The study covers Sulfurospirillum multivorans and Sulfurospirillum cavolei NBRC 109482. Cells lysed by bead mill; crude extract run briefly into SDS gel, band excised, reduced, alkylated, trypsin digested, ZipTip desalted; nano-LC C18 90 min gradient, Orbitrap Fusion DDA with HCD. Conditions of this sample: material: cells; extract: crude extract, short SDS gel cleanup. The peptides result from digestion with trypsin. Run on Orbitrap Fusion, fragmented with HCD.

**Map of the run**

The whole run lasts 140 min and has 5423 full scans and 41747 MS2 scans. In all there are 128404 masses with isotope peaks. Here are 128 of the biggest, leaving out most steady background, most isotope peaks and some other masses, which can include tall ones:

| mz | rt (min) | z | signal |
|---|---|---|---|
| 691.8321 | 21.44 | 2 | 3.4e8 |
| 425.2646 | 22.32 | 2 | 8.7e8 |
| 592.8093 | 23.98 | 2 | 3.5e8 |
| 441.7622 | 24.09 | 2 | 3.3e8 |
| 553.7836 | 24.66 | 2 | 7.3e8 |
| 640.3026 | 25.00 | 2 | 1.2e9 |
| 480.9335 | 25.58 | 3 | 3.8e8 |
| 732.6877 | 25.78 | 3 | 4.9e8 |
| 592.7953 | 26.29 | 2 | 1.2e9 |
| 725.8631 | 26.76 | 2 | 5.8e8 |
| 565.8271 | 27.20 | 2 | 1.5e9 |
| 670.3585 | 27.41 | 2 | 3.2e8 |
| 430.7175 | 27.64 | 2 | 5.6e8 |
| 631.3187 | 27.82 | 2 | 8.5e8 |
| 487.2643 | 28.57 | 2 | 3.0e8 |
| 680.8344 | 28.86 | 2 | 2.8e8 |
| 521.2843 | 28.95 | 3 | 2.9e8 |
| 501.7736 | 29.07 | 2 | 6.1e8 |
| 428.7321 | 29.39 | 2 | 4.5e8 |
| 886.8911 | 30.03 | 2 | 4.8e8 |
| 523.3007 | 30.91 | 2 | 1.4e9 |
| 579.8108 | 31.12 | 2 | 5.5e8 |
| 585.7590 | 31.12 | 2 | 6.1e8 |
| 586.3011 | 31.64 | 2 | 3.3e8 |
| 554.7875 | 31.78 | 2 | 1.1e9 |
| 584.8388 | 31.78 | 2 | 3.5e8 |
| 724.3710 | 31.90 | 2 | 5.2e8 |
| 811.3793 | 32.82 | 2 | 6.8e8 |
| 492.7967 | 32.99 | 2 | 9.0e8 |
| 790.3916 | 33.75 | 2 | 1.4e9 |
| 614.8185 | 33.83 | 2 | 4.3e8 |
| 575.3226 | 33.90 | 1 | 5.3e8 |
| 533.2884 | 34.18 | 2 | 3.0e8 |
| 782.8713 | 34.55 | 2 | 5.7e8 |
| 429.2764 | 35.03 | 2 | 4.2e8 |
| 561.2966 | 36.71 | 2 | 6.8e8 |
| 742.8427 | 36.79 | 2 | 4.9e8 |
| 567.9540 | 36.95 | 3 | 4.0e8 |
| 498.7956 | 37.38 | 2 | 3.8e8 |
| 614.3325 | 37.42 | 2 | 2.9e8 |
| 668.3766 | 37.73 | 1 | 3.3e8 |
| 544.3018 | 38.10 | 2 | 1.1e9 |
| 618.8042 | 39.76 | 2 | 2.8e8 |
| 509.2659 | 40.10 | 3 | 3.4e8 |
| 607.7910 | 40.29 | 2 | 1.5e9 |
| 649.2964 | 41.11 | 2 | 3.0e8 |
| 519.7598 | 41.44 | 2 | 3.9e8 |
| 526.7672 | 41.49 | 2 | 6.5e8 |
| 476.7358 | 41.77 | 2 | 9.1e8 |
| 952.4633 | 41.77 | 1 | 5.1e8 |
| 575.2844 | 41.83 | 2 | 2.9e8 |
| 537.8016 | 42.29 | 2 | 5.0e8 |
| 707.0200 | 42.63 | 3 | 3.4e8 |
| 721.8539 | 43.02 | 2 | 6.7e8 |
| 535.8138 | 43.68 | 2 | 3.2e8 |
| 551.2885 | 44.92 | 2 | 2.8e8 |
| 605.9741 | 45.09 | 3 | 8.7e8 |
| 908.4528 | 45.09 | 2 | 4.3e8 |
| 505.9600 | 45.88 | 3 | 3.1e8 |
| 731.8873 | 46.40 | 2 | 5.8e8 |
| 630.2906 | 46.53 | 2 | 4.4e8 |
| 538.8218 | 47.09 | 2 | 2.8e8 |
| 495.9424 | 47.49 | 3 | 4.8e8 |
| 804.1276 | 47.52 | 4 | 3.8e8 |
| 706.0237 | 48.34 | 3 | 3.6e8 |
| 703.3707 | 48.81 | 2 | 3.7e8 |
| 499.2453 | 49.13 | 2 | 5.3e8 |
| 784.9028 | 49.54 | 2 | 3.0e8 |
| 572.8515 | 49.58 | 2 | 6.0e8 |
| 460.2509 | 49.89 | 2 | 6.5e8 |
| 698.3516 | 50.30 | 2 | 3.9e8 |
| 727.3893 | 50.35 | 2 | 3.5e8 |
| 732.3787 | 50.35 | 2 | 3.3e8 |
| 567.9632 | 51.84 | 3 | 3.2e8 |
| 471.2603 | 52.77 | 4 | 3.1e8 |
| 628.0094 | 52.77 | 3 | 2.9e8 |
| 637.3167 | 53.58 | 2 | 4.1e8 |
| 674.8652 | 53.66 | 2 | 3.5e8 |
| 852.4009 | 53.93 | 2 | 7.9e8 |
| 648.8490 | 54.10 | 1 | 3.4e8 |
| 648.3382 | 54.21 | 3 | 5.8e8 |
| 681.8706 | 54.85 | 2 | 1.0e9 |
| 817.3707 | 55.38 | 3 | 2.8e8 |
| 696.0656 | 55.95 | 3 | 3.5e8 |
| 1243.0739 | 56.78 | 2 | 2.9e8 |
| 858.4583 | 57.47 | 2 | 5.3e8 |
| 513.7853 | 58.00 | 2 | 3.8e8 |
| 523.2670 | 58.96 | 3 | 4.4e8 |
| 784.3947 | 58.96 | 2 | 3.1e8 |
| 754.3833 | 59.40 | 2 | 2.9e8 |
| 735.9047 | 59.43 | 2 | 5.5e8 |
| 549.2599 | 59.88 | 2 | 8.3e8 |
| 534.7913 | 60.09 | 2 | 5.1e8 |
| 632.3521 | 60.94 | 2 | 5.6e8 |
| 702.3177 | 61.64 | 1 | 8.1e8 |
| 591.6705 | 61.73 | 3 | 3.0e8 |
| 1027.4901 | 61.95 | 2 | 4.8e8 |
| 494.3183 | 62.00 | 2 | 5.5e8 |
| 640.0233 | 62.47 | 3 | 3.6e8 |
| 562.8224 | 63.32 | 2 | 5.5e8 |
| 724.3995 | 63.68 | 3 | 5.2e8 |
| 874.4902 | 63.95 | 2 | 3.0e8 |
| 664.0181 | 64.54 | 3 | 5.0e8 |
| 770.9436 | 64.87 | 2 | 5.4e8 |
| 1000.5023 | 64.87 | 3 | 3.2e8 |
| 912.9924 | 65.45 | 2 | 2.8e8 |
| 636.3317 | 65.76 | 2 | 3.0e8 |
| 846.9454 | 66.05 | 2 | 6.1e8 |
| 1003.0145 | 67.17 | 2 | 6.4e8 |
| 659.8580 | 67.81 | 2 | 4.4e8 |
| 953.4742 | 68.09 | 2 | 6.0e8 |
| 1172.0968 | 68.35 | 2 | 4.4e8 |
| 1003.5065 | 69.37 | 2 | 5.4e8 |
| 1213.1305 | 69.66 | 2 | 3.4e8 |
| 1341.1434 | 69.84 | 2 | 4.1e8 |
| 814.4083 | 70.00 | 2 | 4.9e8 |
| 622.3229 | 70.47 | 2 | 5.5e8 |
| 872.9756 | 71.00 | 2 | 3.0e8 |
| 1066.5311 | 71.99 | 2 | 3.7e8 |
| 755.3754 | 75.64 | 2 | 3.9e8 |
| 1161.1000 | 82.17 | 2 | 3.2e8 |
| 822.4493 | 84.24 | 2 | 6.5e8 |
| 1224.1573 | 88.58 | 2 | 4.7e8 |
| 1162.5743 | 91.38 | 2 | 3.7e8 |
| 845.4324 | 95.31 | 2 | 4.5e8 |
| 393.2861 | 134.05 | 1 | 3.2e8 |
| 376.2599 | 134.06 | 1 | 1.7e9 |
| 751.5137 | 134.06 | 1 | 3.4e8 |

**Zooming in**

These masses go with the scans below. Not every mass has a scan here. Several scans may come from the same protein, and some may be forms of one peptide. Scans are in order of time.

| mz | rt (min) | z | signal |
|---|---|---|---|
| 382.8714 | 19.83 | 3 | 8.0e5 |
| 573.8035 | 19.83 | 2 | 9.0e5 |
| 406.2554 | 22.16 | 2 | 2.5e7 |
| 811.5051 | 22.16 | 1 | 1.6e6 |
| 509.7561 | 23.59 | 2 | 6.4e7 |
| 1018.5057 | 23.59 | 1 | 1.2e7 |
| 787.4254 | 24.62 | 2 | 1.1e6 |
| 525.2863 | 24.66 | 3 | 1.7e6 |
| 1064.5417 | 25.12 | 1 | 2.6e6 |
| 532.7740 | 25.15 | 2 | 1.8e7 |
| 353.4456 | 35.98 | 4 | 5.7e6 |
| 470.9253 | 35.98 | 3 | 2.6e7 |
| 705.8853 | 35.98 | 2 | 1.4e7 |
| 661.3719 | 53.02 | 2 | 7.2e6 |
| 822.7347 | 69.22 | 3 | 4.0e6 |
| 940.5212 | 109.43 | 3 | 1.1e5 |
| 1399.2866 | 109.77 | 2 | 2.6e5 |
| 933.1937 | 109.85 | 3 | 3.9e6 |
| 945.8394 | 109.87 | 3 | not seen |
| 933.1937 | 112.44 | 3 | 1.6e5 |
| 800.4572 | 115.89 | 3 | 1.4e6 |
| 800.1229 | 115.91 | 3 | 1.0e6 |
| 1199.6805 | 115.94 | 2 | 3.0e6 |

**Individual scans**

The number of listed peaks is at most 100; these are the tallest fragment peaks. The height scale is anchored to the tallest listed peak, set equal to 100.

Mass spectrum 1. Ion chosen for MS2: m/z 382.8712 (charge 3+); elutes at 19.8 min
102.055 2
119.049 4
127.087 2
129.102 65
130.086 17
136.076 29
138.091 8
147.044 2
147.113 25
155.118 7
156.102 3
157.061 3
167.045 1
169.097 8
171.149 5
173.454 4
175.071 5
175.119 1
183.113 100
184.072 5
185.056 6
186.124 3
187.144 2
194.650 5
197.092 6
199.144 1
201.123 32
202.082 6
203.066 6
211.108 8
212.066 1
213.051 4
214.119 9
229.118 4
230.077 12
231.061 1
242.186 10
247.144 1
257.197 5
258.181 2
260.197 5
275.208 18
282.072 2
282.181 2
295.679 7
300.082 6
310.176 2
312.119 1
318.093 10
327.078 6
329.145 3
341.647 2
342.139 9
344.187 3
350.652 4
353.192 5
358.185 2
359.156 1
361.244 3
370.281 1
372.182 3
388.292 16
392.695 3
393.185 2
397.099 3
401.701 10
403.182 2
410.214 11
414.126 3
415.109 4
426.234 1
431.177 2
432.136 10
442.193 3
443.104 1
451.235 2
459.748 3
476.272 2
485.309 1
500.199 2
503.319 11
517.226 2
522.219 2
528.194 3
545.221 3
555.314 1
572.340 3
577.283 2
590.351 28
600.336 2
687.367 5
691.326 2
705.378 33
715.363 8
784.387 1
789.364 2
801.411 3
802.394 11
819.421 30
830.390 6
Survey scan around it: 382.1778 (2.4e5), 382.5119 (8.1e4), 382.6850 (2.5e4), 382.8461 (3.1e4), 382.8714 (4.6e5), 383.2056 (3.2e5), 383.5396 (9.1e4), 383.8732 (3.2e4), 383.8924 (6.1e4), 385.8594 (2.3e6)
Explained peaks: y1 (147.113), y2 (275.208), y3 (388.292), y3++ (194.650), y4 (503.319), y5 (590.351), y5++ (295.679), y6 (705.378), y6++ (353.192), y7 (819.421), y7++ (410.214), y8++ (459.748), b2 (229.118), y1-H2O (129.102), y1-NH3 (130.086), y2-H2O (257.197), y2-NH3 (258.181), y3-H2O (370.281), y4-H2O (485.309), y5-H2O (572.340), y6-H2O (687.367), y6-H2O++ (344.187), y7-H2O (801.411), y7-NH3 (802.394), y7-NH3++ (401.701), y8-NH3++ (451.235), b2-H2O (211.108), b3-H2O (310.176), a1 (102.055), a2 (201.123), int. DSD-H2O (300.082), int. DSD (318.093), int. VND (329.145), int. DSDL (431.177), int. NDSD (432.136)
Candidate sequences:
- EVVNDSDLKK (0.99)
Protein: Chaperone protein DnaK (dnaK, A0AA86AMD5)

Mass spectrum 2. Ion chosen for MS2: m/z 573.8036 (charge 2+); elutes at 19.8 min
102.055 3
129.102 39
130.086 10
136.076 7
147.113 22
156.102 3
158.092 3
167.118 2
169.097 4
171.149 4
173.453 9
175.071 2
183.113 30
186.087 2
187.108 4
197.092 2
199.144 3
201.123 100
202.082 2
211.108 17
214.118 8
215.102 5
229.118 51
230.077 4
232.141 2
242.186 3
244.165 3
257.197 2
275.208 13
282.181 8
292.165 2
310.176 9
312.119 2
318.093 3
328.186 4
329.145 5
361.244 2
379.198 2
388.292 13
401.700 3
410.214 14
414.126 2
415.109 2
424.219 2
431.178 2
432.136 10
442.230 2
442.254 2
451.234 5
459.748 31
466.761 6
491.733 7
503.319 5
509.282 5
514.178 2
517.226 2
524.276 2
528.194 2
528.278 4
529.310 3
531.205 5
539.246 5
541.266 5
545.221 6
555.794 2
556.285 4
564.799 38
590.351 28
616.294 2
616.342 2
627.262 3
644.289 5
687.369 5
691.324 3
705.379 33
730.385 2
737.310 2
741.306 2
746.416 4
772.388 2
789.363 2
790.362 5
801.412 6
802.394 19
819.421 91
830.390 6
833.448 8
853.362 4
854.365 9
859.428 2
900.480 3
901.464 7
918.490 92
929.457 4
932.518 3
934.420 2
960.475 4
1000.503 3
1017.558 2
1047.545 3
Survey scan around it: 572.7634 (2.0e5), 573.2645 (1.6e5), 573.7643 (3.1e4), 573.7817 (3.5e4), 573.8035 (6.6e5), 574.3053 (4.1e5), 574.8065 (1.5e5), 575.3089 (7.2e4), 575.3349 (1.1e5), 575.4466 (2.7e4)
Same neutral mass as scan 1, in a different charge state and at about the same time. The peaks in common include scan 1's y2, y3, y4, y5, y6, y7, y7++ and y8++.
Explained peaks: y1 (147.113), y2 (275.208), y3 (388.292), y4 (503.319), y5 (590.351), y6 (705.379), y7 (819.421), y7++ (410.214), y8 (918.490), y8++ (459.748), y9 (1017.558), y9++ (509.282), b2 (229.118), b3 (328.186), b4 (442.230), b6 (644.289), b9 (1000.503), y1-H2O (129.102), y1-NH3 (130.086), y2-H2O (257.197), y6-H2O (687.369), y7-H2O (801.412), y7-NH3 (802.394), y7-NH3++ (401.700), y8-H2O (900.480), y8-NH3 (901.464), y8-NH3++ (451.234), b2-H2O (211.108), b3-H2O (310.176), b4-H2O (424.219), b5-H2O (539.246), b6-NH3 (627.262), b7-H2O (741.306), a1 (102.055), a2 (201.123), a6 (616.294), prec-H2O++ (564.799), int. VV-CO (171.149), int. VV (199.144), int. ND-CO (202.082), int. VN (214.118), int. ND (230.077), int. LK (242.186), int. DSD (318.093), int. VND (329.145), int. DSDL (431.178), int. NDSD (432.136)
Candidate sequences:
- EVVNDSDLKK (0.99)
Protein: Chaperone protein DnaK (dnaK, A0AA86AMD5)

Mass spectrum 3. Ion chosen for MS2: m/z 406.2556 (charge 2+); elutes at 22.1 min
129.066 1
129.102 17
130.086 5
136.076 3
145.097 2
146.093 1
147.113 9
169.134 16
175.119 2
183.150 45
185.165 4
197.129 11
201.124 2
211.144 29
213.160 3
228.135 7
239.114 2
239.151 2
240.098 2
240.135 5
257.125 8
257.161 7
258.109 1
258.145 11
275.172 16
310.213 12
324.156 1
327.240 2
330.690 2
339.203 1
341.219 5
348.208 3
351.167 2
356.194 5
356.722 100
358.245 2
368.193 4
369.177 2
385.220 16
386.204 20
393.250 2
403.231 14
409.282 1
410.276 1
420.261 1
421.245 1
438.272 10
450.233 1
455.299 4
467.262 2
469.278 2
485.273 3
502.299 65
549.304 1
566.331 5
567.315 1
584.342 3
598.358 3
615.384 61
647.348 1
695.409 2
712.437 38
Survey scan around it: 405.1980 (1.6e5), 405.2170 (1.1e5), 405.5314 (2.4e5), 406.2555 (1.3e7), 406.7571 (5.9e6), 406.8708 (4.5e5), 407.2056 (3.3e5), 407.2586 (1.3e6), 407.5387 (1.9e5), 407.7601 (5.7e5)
Explained peaks: y1 (147.113), y2 (275.172), y3 (403.231), y4 (502.299), y5 (615.384), y6 (712.437), y6++ (356.722), b2 (197.129), b3 (310.213), b4 (409.282), y1-H2O (129.102), y1-NH3 (130.086), y2-H2O (257.161), y2-NH3 (258.145), y3-H2O (385.220), y3-NH3 (386.204), y4-NH3 (485.273), y5-NH3 (598.358), y6-NH3 (695.409), y6-NH3++ (348.208), a2 (169.134), int. PL-CO (183.150), int. LV-CO (185.165), int. PL (211.144), int. LV (213.160), int. VQ (228.135), int. QQ (257.125), int. LVQ (341.219), int. VQQ (356.194), int. PLVQ (438.272), int. LVQQ (469.278), int. PLVQQ (566.331)
Candidate sequences:
- VPLVQQK (0.99)
Protein: Chaperone protein DnaK (dnaK, A0AA86AMD5)

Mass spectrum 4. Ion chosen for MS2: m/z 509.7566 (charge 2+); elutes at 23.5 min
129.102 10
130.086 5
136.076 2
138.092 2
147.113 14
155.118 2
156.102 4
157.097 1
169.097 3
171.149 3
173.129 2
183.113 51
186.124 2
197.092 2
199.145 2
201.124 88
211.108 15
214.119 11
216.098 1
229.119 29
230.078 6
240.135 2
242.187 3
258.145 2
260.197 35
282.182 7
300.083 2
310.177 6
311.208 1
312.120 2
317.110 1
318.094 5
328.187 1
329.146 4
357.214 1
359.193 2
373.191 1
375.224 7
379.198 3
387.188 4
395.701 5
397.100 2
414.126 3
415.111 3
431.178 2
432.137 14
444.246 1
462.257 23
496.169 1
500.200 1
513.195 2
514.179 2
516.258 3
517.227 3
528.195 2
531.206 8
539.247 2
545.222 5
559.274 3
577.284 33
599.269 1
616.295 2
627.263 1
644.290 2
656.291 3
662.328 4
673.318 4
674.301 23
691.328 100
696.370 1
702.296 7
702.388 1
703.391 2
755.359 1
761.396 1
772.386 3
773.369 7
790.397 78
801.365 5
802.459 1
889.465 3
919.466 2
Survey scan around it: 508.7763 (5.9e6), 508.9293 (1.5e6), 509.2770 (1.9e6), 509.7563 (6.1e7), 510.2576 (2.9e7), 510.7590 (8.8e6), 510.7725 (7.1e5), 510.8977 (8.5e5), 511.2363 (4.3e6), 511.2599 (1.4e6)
Relative to scan 1, this peptide measures about 128.09 Da lighter. The peaks in common include scan 1's b2 and y1. Moved by the same mass: scan 1's y3 to 260.197 (y2 here), y4 to 375.224 (y3 here), y5 to 462.257 (y4 here), y6 to 577.284 (y5 here), y7 to 691.328 (y6 here).
Explained peaks: y1 (147.113), y2 (260.197), y3 (375.224), y4 (462.257), y5 (577.284), y6 (691.328), y7 (790.397), y7++ (395.701), y8 (889.465), b2 (229.119), b3 (328.187), b6 (644.290), y1-H2O (129.102), y1-NH3 (130.086), y2-H2O (242.187), y3-H2O (357.214), y4-H2O (444.246), y5-H2O (559.274), y6-H2O (673.318), y6-NH3 (674.301), y7-H2O (772.386), y7-NH3 (773.369), y7-NH3++ (387.188), b2-H2O (211.108), b3-H2O (310.177), b5-H2O (539.247), b6-NH3 (627.263), a2 (201.124), a6 (616.295), int. VV-CO (171.149), int. VN-CO (186.124), int. VV (199.145), int. VN (214.119), int. ND (230.078), int. DSD-H2O (300.083), int. NDS (317.110), int. DSD (318.094), int. VND (329.146), int. DSDL (431.178), int. NDSD (432.137)
Candidate sequences:
- EVVNDSDLK (0.99)
Protein: Chaperone protein DnaK (dnaK, A0AA86AMD5)

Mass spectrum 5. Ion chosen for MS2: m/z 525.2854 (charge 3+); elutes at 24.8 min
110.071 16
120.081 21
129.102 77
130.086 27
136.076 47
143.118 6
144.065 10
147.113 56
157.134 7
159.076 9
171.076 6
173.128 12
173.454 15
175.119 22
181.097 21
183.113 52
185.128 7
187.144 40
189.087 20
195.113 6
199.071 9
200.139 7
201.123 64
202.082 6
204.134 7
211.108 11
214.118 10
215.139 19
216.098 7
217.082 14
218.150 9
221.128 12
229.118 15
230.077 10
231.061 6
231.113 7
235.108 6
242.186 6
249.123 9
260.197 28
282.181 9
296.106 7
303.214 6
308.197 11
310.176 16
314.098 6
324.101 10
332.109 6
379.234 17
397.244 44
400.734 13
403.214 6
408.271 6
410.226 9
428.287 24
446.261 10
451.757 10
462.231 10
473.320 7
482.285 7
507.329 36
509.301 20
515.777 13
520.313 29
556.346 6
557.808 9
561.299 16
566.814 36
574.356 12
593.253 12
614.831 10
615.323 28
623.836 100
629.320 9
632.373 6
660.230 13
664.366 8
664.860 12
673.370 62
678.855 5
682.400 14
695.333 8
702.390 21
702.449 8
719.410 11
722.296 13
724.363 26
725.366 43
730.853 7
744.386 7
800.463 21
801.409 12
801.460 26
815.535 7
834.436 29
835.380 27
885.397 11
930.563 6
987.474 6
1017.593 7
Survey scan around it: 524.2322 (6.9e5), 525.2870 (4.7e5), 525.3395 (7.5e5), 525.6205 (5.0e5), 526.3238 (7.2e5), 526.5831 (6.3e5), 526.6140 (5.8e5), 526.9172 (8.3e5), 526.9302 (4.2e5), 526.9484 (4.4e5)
Against scan 2, this peptide measures about 427.24 Da heavier. Shared peaks include scan 2's b2 and y1. Shifted by that mass, divided by the ion's charge: that scan's y2 to 702.449 (y6 here), y3 to 815.535 (y7 here), y4 to 930.563 (y8 here), y5 to 1017.593 (y9 here), y7++ to 623.836 (y11++ here).
Explained peaks: y1 (147.113), y2 (260.197), y4 (446.261), y5 (574.356), y6 (702.449), y7 (815.535), y7++ (408.271), y8 (930.563), y9 (1017.593), y9++ (509.301), y10++ (566.814), y11++ (623.836), y12++ (673.370), b2 (229.118), y1-H2O (129.102), y1-NH3 (130.086), y2-H2O (242.186), y5-H2O (556.346), y10-H2O++ (557.808), y11-H2O++ (614.831), y11-NH3++ (615.323), y12-H2O++ (664.366), y12-NH3++ (664.860), b2-H2O (211.108), b3-H2O (310.176), a2 (201.123)
Candidate sequences:
- EVVNDSDLKKGEIK (0.99)
Protein: Chaperone protein DnaK (dnaK, A0AA86AMD5)

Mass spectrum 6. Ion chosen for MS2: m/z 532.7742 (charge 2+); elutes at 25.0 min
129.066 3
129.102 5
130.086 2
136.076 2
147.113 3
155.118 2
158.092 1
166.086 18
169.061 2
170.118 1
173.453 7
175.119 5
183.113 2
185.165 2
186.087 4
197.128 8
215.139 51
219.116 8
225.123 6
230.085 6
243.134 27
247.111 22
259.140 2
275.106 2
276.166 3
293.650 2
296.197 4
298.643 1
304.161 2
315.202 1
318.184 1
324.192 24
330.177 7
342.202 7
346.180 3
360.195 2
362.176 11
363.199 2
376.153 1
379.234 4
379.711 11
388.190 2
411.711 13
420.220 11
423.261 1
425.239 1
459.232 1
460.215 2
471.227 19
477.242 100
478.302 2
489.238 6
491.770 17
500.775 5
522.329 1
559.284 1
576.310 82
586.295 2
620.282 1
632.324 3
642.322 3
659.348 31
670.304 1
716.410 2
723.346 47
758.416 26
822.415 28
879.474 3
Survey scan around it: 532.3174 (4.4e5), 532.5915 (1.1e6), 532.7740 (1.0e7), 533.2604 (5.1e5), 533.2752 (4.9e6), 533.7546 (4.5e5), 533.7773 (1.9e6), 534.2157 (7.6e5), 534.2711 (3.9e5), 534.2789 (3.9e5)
Explained peaks: y1 (175.119), y2 (276.166), y3 (363.199), y4 (420.220), y5 (477.242), y6 (576.310), y7 (723.346), y7++ (362.176), y8 (822.415), y8++ (411.711), b2 (243.134), b3 (342.202), b4 (489.238), y1-NH3 (158.092), y2-NH3 (259.140), y5-H2O (459.232), y5-NH3 (460.215), y6-NH3 (559.284), y7-CH4SO (659.348), y7-CH4SO++ (330.177), y8-CH4SO (758.416), y8-CH4SO++ (379.711), b2-H2O (225.123), b3-H2O (324.192), b4-CH4SO (425.239), b4-H2O (471.227), a2 (215.139), prec-CH4SO++ (500.775), int. VM(+15.99)-CO (219.116), int. VM(+15.99) (247.111), int. VM(+15.99)V (346.180), int. IVM(+15.99) (360.195)
Candidate sequences:
- EIVM(+15.99)VGGSTR (0.99)
Protein: Chaperone protein DnaK (dnaK, A0AA86AMD5)
Further peaks fit a co-eluting peptide: GQYGHVYLK/2 at m/z 532.78, with y1 (147.113), b2 (186.087), y3 (423.261), y4 (522.329), y6 (716.410), y7 (879.474)

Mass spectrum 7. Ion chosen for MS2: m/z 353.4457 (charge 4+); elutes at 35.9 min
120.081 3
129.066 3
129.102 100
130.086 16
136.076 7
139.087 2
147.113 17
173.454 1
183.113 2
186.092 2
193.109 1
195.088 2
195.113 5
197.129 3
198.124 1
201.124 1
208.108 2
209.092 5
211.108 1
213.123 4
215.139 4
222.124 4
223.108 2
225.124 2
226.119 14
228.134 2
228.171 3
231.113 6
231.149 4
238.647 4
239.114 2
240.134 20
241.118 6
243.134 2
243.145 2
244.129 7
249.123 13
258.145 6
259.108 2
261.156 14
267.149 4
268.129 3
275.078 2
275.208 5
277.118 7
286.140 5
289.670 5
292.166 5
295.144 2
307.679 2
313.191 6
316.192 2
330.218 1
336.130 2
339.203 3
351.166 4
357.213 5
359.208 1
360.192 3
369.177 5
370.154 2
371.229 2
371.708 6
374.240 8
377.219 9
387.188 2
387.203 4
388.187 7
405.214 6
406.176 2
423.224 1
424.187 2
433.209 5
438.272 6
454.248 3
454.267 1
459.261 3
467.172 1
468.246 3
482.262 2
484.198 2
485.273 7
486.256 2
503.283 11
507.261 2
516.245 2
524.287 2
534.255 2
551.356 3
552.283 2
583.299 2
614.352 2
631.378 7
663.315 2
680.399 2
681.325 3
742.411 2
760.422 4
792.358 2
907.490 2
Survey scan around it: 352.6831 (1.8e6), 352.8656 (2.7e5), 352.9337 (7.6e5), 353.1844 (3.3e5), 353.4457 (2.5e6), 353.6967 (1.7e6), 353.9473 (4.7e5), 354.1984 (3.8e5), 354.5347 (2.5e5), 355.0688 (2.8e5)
Explained peaks: y1 (147.113), y2 (261.156), y3 (374.240), y4 (503.283), y5 (631.378), y5++ (316.192), y6 (760.422), y7 (907.490), y7++ (454.248), b2 (228.171), b3 (357.213), y1-H2O (129.102), y1-NH3 (130.086), y2-H2O (243.145), y2-NH3 (244.129), y4-H2O (485.273), y4-NH3 (486.256), y5-NH3 (614.352), y5-NH3++ (307.679), y6-H2O (742.411), y6-H2O++ (371.708), y9-H2O++ (583.299), b3-H2O (339.203), int. EKE-H2O (369.177), int. KEL (371.229), int. EKE (387.188), int. KEF-H2O (387.203), int. KEF (405.214), int. EFF-H2O (406.176), int. EFF (424.187), int. FEKE (534.255), int. KEFF (552.283), Imm-F (120.081)
Candidate sequences:
- VKEFFEKELNK (0.99)
Protein: Chaperone protein DnaK (dnaK, A0AA86AMD5)

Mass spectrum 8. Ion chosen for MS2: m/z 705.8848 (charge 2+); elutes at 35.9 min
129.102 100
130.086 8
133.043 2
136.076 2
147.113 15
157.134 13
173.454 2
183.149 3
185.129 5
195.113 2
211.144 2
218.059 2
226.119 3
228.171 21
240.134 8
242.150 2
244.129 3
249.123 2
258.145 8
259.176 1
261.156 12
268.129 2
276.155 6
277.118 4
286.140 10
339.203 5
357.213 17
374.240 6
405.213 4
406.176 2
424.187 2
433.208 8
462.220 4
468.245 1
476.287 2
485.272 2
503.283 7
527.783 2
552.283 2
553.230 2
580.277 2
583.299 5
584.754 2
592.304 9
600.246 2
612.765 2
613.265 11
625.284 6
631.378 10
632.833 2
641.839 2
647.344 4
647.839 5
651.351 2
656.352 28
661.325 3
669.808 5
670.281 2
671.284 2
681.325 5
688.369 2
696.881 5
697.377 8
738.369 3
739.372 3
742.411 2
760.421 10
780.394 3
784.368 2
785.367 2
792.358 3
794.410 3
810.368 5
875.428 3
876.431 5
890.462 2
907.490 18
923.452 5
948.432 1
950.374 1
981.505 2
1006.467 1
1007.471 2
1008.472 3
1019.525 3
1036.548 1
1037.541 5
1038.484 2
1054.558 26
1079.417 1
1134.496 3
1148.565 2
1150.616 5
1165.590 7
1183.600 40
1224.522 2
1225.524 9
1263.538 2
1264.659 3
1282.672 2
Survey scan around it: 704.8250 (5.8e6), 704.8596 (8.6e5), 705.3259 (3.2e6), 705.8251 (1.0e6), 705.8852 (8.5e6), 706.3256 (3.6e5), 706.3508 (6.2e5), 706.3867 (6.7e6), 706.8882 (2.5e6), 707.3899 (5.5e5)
Same neutral mass as scan 7, at another charge and at about the same time. Shared peaks include that scan's b3, y1, y2, y3, y4, y5, y6 and y7.
Explained peaks: y1 (147.113), y2 (261.156), y3 (374.240), y4 (503.283), y5 (631.378), y6 (760.421), y7 (907.490), y8 (1054.558), y8++ (527.783), y9 (1183.600), y9++ (592.304), y10++ (656.352), b2 (228.171), b3 (357.213), b5 (651.351), b6 (780.394), b8 (1037.541), b9 (1150.616), b10 (1264.659), b10++ (632.833), y1-H2O (129.102), y1-NH3 (130.086), y2-NH3 (244.129), y4-H2O (485.272), y6-H2O (742.411), y8-H2O (1036.548), y9-H2O (1165.590), y9-H2O++ (583.299), y10-H2O++ (647.344), y10-NH3++ (647.839), b2-NH3 (211.144), b3-H2O (339.203), b8-H2O (1019.525), prec-H2O++ (696.881), prec-NH3++ (697.377), int. KE-H2O (240.134), int. EF-CO (249.123), int. KE (258.145), int. EF (277.118), int. KEF (405.213), int. EFF-H2O (406.176), int. EFF (424.187), int. KEFF (552.283), int. EFFE (553.230)
Candidate sequences:
- VKEFFEKELNK (0.99)
Protein: Chaperone protein DnaK (dnaK, A0AA86AMD5)
Further peaks fit a co-eluting peptide: ALGC(+57.02)MHIYGEEK/2 at m/z 704.32, with b2 (185.129), b3 (242.150), y2 (276.155), y4 (462.220), y5 (625.284), b6 (670.281), y6 (738.369), y7 (875.428), y8 (1006.467)

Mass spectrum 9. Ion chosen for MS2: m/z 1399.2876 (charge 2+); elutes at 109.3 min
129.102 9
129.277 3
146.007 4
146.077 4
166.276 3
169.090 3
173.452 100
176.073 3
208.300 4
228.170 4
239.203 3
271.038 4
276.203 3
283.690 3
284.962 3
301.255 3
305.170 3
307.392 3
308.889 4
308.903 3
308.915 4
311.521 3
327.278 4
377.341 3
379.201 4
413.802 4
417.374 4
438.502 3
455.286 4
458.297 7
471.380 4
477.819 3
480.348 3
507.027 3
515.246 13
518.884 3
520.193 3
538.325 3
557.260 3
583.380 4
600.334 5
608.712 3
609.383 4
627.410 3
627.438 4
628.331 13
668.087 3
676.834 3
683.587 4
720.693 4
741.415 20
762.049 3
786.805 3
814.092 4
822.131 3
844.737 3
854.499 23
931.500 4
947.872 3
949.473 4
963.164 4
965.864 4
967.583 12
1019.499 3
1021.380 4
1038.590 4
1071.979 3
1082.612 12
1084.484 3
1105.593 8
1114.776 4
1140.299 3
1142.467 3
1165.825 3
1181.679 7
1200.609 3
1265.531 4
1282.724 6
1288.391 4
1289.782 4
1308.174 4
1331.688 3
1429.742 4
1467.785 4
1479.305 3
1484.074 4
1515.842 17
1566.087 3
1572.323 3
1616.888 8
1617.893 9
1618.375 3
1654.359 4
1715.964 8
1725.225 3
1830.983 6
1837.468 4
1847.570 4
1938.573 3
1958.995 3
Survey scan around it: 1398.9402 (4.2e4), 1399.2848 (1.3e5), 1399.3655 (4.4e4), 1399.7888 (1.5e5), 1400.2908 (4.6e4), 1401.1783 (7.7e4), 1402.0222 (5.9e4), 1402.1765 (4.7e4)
Explained peaks: y3 (379.201), y11 (1105.593), y15 (1515.842), y16 (1616.888), y17 (1715.964), y18 (1830.983), b5 (515.246), b6 (628.331), b7 (741.415), b8 (854.499), b9 (967.583), b10 (1082.612), b11 (1181.679), b12 (1282.724), y1-H2O (129.102), a6 (600.334), int. DILL (455.286), y16 isotope (1617.893)
Candidate sequences:
- GDVKDILLLDVTPLSLGIETLGGVMTK (0.90)
Protein: Chaperone protein DnaK (dnaK, A0AA86AMD5)

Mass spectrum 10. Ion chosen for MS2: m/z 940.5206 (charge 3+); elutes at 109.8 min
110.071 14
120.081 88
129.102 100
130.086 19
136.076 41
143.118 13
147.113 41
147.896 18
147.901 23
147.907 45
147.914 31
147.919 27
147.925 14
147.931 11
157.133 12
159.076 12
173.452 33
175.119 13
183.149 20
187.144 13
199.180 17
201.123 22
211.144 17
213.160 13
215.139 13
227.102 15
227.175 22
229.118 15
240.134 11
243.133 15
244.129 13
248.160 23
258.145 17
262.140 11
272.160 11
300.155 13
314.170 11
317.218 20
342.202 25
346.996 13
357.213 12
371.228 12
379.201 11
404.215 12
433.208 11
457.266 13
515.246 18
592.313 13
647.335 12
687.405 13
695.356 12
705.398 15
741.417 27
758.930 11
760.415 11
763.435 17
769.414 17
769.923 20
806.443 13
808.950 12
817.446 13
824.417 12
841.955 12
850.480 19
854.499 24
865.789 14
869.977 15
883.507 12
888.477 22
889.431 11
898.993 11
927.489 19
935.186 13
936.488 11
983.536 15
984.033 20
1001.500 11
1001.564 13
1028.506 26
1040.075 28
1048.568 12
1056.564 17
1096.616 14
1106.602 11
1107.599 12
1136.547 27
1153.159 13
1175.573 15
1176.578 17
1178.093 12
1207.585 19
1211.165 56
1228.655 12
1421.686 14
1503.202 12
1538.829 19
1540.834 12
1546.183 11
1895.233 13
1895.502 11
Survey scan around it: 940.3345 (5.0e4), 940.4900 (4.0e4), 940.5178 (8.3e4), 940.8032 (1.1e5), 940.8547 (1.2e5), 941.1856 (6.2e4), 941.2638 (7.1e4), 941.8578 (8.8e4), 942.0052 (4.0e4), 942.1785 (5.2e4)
Explained peaks: y1 (147.113), y2 (248.160), y3 (379.201), y6 (592.313), y7 (705.398), y8 (806.443), y10 (1048.568), y16++ (808.950), y19++ (983.536), y20++ (1040.075), y21++ (1096.616), y22++ (1153.159), b5 (515.246), b7 (741.417), b8 (854.499), y1-H2O (129.102), y1-NH3 (130.086), a3 (244.129), y19++ isotope (984.033)
Candidate sequences:
- GDVKDILLLDVTPLSLGIETLGGVMTK, carrying a sodium ion in place of a proton (+21.982 Da) at an undetermined site (0.40)
Protein: Chaperone protein DnaK (dnaK, A0AA86AMD5), if the peptide is right

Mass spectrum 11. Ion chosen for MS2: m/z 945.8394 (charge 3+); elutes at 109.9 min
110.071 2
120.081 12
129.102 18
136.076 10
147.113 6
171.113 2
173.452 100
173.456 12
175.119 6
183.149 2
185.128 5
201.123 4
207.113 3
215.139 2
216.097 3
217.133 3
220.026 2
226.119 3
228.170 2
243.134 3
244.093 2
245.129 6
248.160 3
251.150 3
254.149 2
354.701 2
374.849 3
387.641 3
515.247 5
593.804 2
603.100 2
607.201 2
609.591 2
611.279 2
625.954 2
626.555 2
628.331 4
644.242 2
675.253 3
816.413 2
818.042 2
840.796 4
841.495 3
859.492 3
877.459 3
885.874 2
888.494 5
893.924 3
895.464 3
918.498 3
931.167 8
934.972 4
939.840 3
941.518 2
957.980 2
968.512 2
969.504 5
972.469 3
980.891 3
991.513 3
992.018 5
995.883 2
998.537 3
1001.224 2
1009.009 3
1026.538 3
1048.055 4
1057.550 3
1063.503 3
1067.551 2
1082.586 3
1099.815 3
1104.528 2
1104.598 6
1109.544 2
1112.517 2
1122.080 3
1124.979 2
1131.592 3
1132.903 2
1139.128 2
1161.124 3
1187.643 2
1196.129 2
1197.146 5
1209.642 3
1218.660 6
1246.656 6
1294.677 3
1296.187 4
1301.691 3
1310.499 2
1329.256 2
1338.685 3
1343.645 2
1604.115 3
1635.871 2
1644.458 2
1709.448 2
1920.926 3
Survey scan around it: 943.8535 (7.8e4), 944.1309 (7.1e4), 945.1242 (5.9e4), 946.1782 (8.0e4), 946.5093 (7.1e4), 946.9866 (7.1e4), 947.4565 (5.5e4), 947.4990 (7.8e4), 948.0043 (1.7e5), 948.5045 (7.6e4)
Explained peaks: y1 (147.113), y2 (248.160), y13 (1343.645), y17++ (877.459), y18++ (934.972), y19++ (991.513), y20++ (1048.055), y21++ (1104.598), y23++ (1218.660), y25+++ (888.494), b5 (515.247), b6 (628.331), b25++ (1294.677), y1-H2O (129.102), y23-H2O++ (1209.642), b20-NH3++ (1057.550), prec-H2O+++ (939.840), y19++ isotope (992.018)
Candidate sequences:
- GDVKDILLLDVTPLSLGIETLGGVMTK with a calcium ion in place of two protons (+37.947 Da); the site is not settled (0.40)
Protein: Chaperone protein DnaK (dnaK, A0AA86AMD5), if the peptide is right

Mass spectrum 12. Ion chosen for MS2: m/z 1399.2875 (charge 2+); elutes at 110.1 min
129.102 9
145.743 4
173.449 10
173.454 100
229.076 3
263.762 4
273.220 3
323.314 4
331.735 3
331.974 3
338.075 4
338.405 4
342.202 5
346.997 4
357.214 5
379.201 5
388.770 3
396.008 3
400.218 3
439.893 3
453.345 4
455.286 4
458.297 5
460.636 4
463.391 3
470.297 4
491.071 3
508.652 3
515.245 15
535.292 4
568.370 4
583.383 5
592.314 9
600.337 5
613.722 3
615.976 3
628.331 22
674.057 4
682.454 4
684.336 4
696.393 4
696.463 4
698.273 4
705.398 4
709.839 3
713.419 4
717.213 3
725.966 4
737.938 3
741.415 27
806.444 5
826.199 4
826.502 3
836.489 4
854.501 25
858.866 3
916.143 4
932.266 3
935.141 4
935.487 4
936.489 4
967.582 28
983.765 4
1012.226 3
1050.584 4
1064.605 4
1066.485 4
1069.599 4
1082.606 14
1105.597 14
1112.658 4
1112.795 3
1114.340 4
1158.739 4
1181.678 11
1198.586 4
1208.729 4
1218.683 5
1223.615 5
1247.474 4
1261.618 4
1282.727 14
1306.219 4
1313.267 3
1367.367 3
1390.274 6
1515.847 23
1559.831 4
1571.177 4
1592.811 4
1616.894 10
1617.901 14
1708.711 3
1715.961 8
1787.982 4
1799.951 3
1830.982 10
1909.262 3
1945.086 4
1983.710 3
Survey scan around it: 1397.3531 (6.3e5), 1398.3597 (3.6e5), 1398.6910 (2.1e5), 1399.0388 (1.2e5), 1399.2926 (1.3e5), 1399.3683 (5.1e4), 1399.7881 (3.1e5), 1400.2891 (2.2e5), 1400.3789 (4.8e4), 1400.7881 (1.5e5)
The same precursor as scan 9. Shared peaks include that scan's b11, b12, y3, y11, y15, y16, y17 and y18.
Explained peaks: y3 (379.201), y5 (535.292), y6 (592.314), y7 (705.398), y8 (806.444), y9 (935.487), y11 (1105.597), y12 (1218.683), y15 (1515.847), y16 (1616.894), y17 (1715.961), y18 (1830.982), y25++ (1313.267), b4 (400.218), b5 (515.245), b6 (628.331), b7 (741.415), b8 (854.501), b9 (967.582), b10 (1082.606), b11 (1181.678), b12 (1282.727), y1-H2O (129.102), b8-H2O (836.489), b10-H2O (1064.605), a6 (600.337), a7 (713.419), a8 (826.502), prec-H2O++ (1390.274), int. DIL (342.202), int. KDI (357.214), int. ILLL (453.345), int. DILL (455.286), int. KDIL (470.297), y9 isotope (936.489), y16 isotope (1617.901)
Candidate sequences:
- GDVKDILLLDVTPLSLGIETLGGVMTK (0.99)
Protein: Chaperone protein DnaK (dnaK, A0AA86AMD5)

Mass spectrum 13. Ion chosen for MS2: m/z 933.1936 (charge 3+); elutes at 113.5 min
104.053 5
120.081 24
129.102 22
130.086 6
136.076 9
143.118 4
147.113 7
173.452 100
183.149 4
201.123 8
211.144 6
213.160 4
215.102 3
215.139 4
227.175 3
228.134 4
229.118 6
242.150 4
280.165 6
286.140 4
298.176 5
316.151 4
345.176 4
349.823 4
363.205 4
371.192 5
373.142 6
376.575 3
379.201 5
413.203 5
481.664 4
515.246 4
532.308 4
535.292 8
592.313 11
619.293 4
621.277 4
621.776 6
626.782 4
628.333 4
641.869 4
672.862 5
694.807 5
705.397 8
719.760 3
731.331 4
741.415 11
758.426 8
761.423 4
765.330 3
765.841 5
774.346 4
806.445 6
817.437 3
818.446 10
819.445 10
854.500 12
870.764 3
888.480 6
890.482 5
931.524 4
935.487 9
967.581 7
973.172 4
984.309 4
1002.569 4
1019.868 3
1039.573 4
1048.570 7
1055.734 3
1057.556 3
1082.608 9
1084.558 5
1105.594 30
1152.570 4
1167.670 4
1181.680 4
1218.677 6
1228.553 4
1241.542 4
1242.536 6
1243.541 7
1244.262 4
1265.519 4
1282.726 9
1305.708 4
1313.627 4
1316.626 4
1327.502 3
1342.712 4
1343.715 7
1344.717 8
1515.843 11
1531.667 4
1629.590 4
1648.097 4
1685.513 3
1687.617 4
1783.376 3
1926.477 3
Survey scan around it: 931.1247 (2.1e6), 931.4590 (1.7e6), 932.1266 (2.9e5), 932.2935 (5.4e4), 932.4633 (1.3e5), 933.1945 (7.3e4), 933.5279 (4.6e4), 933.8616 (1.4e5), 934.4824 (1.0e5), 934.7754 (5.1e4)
Same neutral mass as scan 12, at another charge, but 3 min later. The peaks in common include scan 12's y5, y6, y7, y8, y9, y11, y12 and y15.
Explained peaks: y1 (147.113), y3 (379.201), y5 (535.292), y6 (592.313), y7 (705.397), y8 (806.445), y9 (935.487), y10 (1048.570), y11 (1105.594), y12 (1218.677), y13 (1305.708), y15 (1515.843), y15++ (758.426), b5 (515.246), b6 (628.333), b7 (741.415), b8 (854.500), b9 (967.581), b10 (1082.608), b11 (1181.680), b12 (1282.726), b12++ (641.869), y1-H2O (129.102), y1-NH3 (130.086), int. LGG (228.134), int. VTP-H2O (280.165), int. VTP (298.176), int. DVT (316.151), int. DVTP (413.203), Imm-M (104.053)
Candidate sequences:
- GDVKDILLLDVTPLSLGIETLGGVMTK (0.99)
Protein: Chaperone protein DnaK (dnaK, A0AA86AMD5)

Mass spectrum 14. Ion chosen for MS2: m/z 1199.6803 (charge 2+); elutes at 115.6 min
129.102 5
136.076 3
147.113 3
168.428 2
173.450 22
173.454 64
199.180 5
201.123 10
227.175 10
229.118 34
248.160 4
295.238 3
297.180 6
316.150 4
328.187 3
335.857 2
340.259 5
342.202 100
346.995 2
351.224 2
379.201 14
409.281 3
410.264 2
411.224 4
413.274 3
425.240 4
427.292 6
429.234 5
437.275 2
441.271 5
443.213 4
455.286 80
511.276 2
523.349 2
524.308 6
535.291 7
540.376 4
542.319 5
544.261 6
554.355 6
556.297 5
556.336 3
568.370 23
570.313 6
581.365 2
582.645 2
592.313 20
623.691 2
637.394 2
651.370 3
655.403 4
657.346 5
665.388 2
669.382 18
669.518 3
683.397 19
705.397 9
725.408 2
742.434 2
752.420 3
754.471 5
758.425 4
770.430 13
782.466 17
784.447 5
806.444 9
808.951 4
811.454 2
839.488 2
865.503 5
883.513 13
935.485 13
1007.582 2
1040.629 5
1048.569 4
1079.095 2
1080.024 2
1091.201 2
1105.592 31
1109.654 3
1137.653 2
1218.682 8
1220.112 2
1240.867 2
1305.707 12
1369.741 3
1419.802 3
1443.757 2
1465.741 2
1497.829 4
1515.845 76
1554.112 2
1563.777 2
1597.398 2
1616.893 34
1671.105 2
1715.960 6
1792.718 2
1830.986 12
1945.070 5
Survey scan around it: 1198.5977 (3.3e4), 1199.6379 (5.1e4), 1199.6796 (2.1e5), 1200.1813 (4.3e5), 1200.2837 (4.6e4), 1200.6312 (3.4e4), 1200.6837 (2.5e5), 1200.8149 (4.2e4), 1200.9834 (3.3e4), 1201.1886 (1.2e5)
Compared with scan 13, this peptide measures about 399.21 Da lighter. Recurring here: scan 13's y8, y9, y10, y11, y12, y13, y15 and y15++. Moved by the same mass: that scan's b6 to 229.118 (b2 here), b7 to 342.202 (b3 here), b8 to 455.286 (b4 here), b9 to 568.370 (b5 here), b10 to 683.397 (b6 here).
Explained peaks: y1 (147.113), y2 (248.160), y3 (379.201), y5 (535.291), y6 (592.313), y7 (705.397), y8 (806.444), y9 (935.485), y10 (1048.569), y11 (1105.592), y12 (1218.682), y13 (1305.707), y15 (1515.845), y15++ (758.425), y16 (1616.893), y16++ (808.951), y17 (1715.960), y18 (1830.986), b2 (229.118), b3 (342.202), b4 (455.286), b5 (568.370), b6 (683.397), b7 (782.466), b8 (883.513), y1-H2O (129.102), y15-H2O (1497.829), b4-H2O (437.275), b6-H2O (665.388), b8-H2O (865.503), a2 (201.123), a4 (427.292), a5 (540.376), a6 (655.403), a7 (754.471), int. IL-CO (199.180), int. IL (227.175), int. DVT (316.150), int. LDV (328.187), int. ILL (340.259), int. LDVT (429.234), int. LLDV (441.271), int. PLSLGI (581.365)
Candidate sequences:
- DILLLDVTPLSLGIETLGGVMTK (0.99)
Protein: Chaperone protein DnaK (dnaK, A0AA86AMD5)

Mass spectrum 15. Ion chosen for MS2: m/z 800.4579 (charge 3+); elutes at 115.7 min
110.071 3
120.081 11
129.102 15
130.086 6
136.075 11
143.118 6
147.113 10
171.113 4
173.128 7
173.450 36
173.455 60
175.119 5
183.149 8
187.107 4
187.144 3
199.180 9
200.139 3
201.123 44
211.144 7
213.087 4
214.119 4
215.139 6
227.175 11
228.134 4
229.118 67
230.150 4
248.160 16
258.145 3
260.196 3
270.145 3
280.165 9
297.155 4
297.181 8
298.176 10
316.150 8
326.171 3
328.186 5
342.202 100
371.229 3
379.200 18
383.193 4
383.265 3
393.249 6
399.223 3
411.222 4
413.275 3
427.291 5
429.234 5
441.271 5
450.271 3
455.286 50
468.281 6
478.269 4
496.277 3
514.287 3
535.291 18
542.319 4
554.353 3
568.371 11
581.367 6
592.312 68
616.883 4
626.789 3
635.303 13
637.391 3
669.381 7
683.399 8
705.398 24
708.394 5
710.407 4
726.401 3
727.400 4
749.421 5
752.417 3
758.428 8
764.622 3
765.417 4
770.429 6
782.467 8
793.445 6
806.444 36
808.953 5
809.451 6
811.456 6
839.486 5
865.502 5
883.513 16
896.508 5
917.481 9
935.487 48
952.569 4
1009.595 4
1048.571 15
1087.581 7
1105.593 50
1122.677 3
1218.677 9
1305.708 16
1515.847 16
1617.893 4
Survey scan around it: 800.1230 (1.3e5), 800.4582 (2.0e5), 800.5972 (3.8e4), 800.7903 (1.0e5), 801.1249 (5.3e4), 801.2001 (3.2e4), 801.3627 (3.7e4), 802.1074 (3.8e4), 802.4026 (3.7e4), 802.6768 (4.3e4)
Explained peaks: y1 (147.113), y2 (248.160), y3 (379.200), y4 (478.269), y5 (535.291), y6 (592.312), y7 (705.398), y8 (806.444), y9 (935.487), y10 (1048.571), y11 (1105.593), y12 (1218.677), y13 (1305.708), y15 (1515.847), y15++ (758.428), y16++ (808.953), b2 (229.118), b3 (342.202), b4 (455.286), b5 (568.371), b6 (683.399), b7 (782.467), b8 (883.513), y1-H2O (129.102), y1-NH3 (130.086), y2-H2O (230.150), y9-H2O (917.481), y11-H2O (1087.581), y15-H2O++ (749.421), b8-H2O (865.502), a2 (201.123), a4 (427.291), int. LG-CO (143.118), int. LG (171.113), int. PL-CO (183.149), int. TL-CO (187.144), int. IL-CO (199.180), int. PL (211.144), int. GGV (214.119), int. TL (215.139), int. IL (227.175), int. LGG (228.134), int. SLG (258.145), int. VTP-H2O (280.165), int. VTP (298.176), int. DVT (316.150), int. LDV (328.186), int. LSLG (371.229), int. TPLS (399.223), int. LDVT (429.234), int. LLDV (441.271), int. PLSLG (468.281), int. PLSLGI (581.367), y16++ isotope (809.451)
Candidate sequences:
- DILLLDVTPLSLGIETLGGVMTK at M+1 (0.99)
Protein: Chaperone protein DnaK (dnaK, A0AA86AMD5)

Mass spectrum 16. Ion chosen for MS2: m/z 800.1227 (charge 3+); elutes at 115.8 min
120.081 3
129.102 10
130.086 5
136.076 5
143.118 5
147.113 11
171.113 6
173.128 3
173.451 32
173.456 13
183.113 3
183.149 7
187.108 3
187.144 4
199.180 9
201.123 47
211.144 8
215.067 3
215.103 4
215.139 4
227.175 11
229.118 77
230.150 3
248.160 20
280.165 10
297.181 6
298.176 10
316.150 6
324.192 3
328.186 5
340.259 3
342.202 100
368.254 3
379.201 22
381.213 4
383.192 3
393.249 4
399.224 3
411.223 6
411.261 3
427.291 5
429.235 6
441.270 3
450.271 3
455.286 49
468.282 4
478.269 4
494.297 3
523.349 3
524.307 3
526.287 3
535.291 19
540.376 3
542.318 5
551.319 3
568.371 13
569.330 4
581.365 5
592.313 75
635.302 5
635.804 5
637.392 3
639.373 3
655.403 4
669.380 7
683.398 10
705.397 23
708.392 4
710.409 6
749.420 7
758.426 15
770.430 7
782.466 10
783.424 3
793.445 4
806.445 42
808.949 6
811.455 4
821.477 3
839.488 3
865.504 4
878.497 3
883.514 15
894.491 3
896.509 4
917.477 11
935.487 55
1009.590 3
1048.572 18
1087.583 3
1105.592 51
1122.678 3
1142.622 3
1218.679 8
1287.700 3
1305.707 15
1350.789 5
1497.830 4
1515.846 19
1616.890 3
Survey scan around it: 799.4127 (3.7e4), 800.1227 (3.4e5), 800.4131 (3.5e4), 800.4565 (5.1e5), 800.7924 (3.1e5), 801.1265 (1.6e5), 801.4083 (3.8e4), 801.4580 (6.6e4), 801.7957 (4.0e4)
Same neutral mass as scan 14, at another charge and at about the same time. Shared peaks include that scan's y10, y11, y12, y13, y15, y15++, y16 and y16++.
Explained peaks: y1 (147.113), y2 (248.160), y3 (379.201), y4 (478.269), y5 (535.291), y6 (592.313), y7 (705.397), y8 (806.445), y9 (935.487), y10 (1048.572), y11 (1105.592), y12 (1218.679), y13 (1305.707), y15 (1515.846), y15++ (758.426), y16 (1616.890), y16++ (808.949), b2 (229.118), b3 (342.202), b4 (455.286), b5 (568.371), b6 (683.398), b7 (782.466), b8 (883.514), b13 (1350.789), y1-H2O (129.102), y1-NH3 (130.086), y2-H2O (230.150), y9-H2O (917.477), y11-H2O (1087.583), y13-H2O (1287.700), y15-H2O (1497.830), y15-H2O++ (749.420), b3-H2O (324.192), b8-H2O (865.504), a2 (201.123), a4 (427.291), a5 (540.376), a6 (655.403), int. LG-CO (143.118), int. LG (171.113), int. PL-CO (183.149), int. DV-CO (187.108), int. TL-CO (187.144), int. IL-CO (199.180), int. PL (211.144), int. DV (215.103), int. TL (215.139), int. IL (227.175), int. VTP-H2O (280.165), int. VTP (298.176), int. DVT (316.150), int. LDV (328.186), int. ILL (340.259), int. TPLS (399.224), int. VTPL (411.261), int. LDVT (429.235), int. LLDV (441.270), int. PLSLG (468.282), int. PLSLGI (581.365)
Candidate sequences:
- DILLLDVTPLSLGIETLGGVMTK (0.99)
Protein: Chaperone protein DnaK (dnaK, A0AA86AMD5)

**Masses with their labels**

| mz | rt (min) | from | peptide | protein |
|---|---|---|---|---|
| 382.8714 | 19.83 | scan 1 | EVVNDSDLKK | dnaK |
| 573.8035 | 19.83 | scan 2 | EVVNDSDLKK | dnaK |
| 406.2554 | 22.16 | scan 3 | VPLVQQK | dnaK |
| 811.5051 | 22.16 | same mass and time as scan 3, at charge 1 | VPLVQQK | dnaK |
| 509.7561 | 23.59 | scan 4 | EVVNDSDLK | dnaK |
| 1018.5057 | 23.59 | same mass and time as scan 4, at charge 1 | EVVNDSDLK | dnaK |
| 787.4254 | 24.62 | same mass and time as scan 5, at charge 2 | EVVNDSDLKKGEIK | dnaK |
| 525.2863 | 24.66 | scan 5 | EVVNDSDLKKGEIK | dnaK |
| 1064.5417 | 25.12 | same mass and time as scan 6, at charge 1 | EIVM(+15.99)VGGSTR | dnaK |
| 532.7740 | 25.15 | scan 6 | EIVM(+15.99)VGGSTR | dnaK |
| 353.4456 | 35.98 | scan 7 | VKEFFEKELNK | dnaK |
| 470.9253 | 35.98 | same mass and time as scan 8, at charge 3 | VKEFFEKELNK | dnaK |
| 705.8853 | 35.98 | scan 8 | VKEFFEKELNK | dnaK |
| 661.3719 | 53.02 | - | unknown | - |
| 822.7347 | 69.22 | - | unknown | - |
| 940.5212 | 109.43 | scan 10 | GDVKDILLLDVTPLSLGIETLGGVMTK with a sodium ion in place of a proton (+21.982 Da) (unlocalised) (only a guess) | dnaK, if the peptide is right |
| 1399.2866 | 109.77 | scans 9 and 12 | GDVKDILLLDVTPLSLGIETLGGVMTK | dnaK |
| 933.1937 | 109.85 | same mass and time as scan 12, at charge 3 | GDVKDILLLDVTPLSLGIETLGGVMTK | dnaK |
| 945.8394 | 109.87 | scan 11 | GDVKDILLLDVTPLSLGIETLGGVMTK and a calcium ion in place of two protons (+37.947 Da), position not fixed by the fragments (only a guess) | dnaK, if the peptide is right |
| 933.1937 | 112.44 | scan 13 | GDVKDILLLDVTPLSLGIETLGGVMTK | dnaK |
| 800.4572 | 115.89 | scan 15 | DILLLDVTPLSLGIETLGGVMTK at M+1 | dnaK |
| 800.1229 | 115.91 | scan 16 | DILLLDVTPLSLGIETLGGVMTK | dnaK |
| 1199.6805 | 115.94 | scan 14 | DILLLDVTPLSLGIETLGGVMTK | dnaK |

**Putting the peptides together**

- Scans 1, 2, 3, 4, 5, 6, 7, 8, 9, 12, 13, 14, 15 and 16: 8 peptides of Chaperone protein DnaK (dnaK, A0AA86AMD5). These scans cover residues 316-357 and 378-404 of its 628 residues. Scans 10 and 11 may belong here too.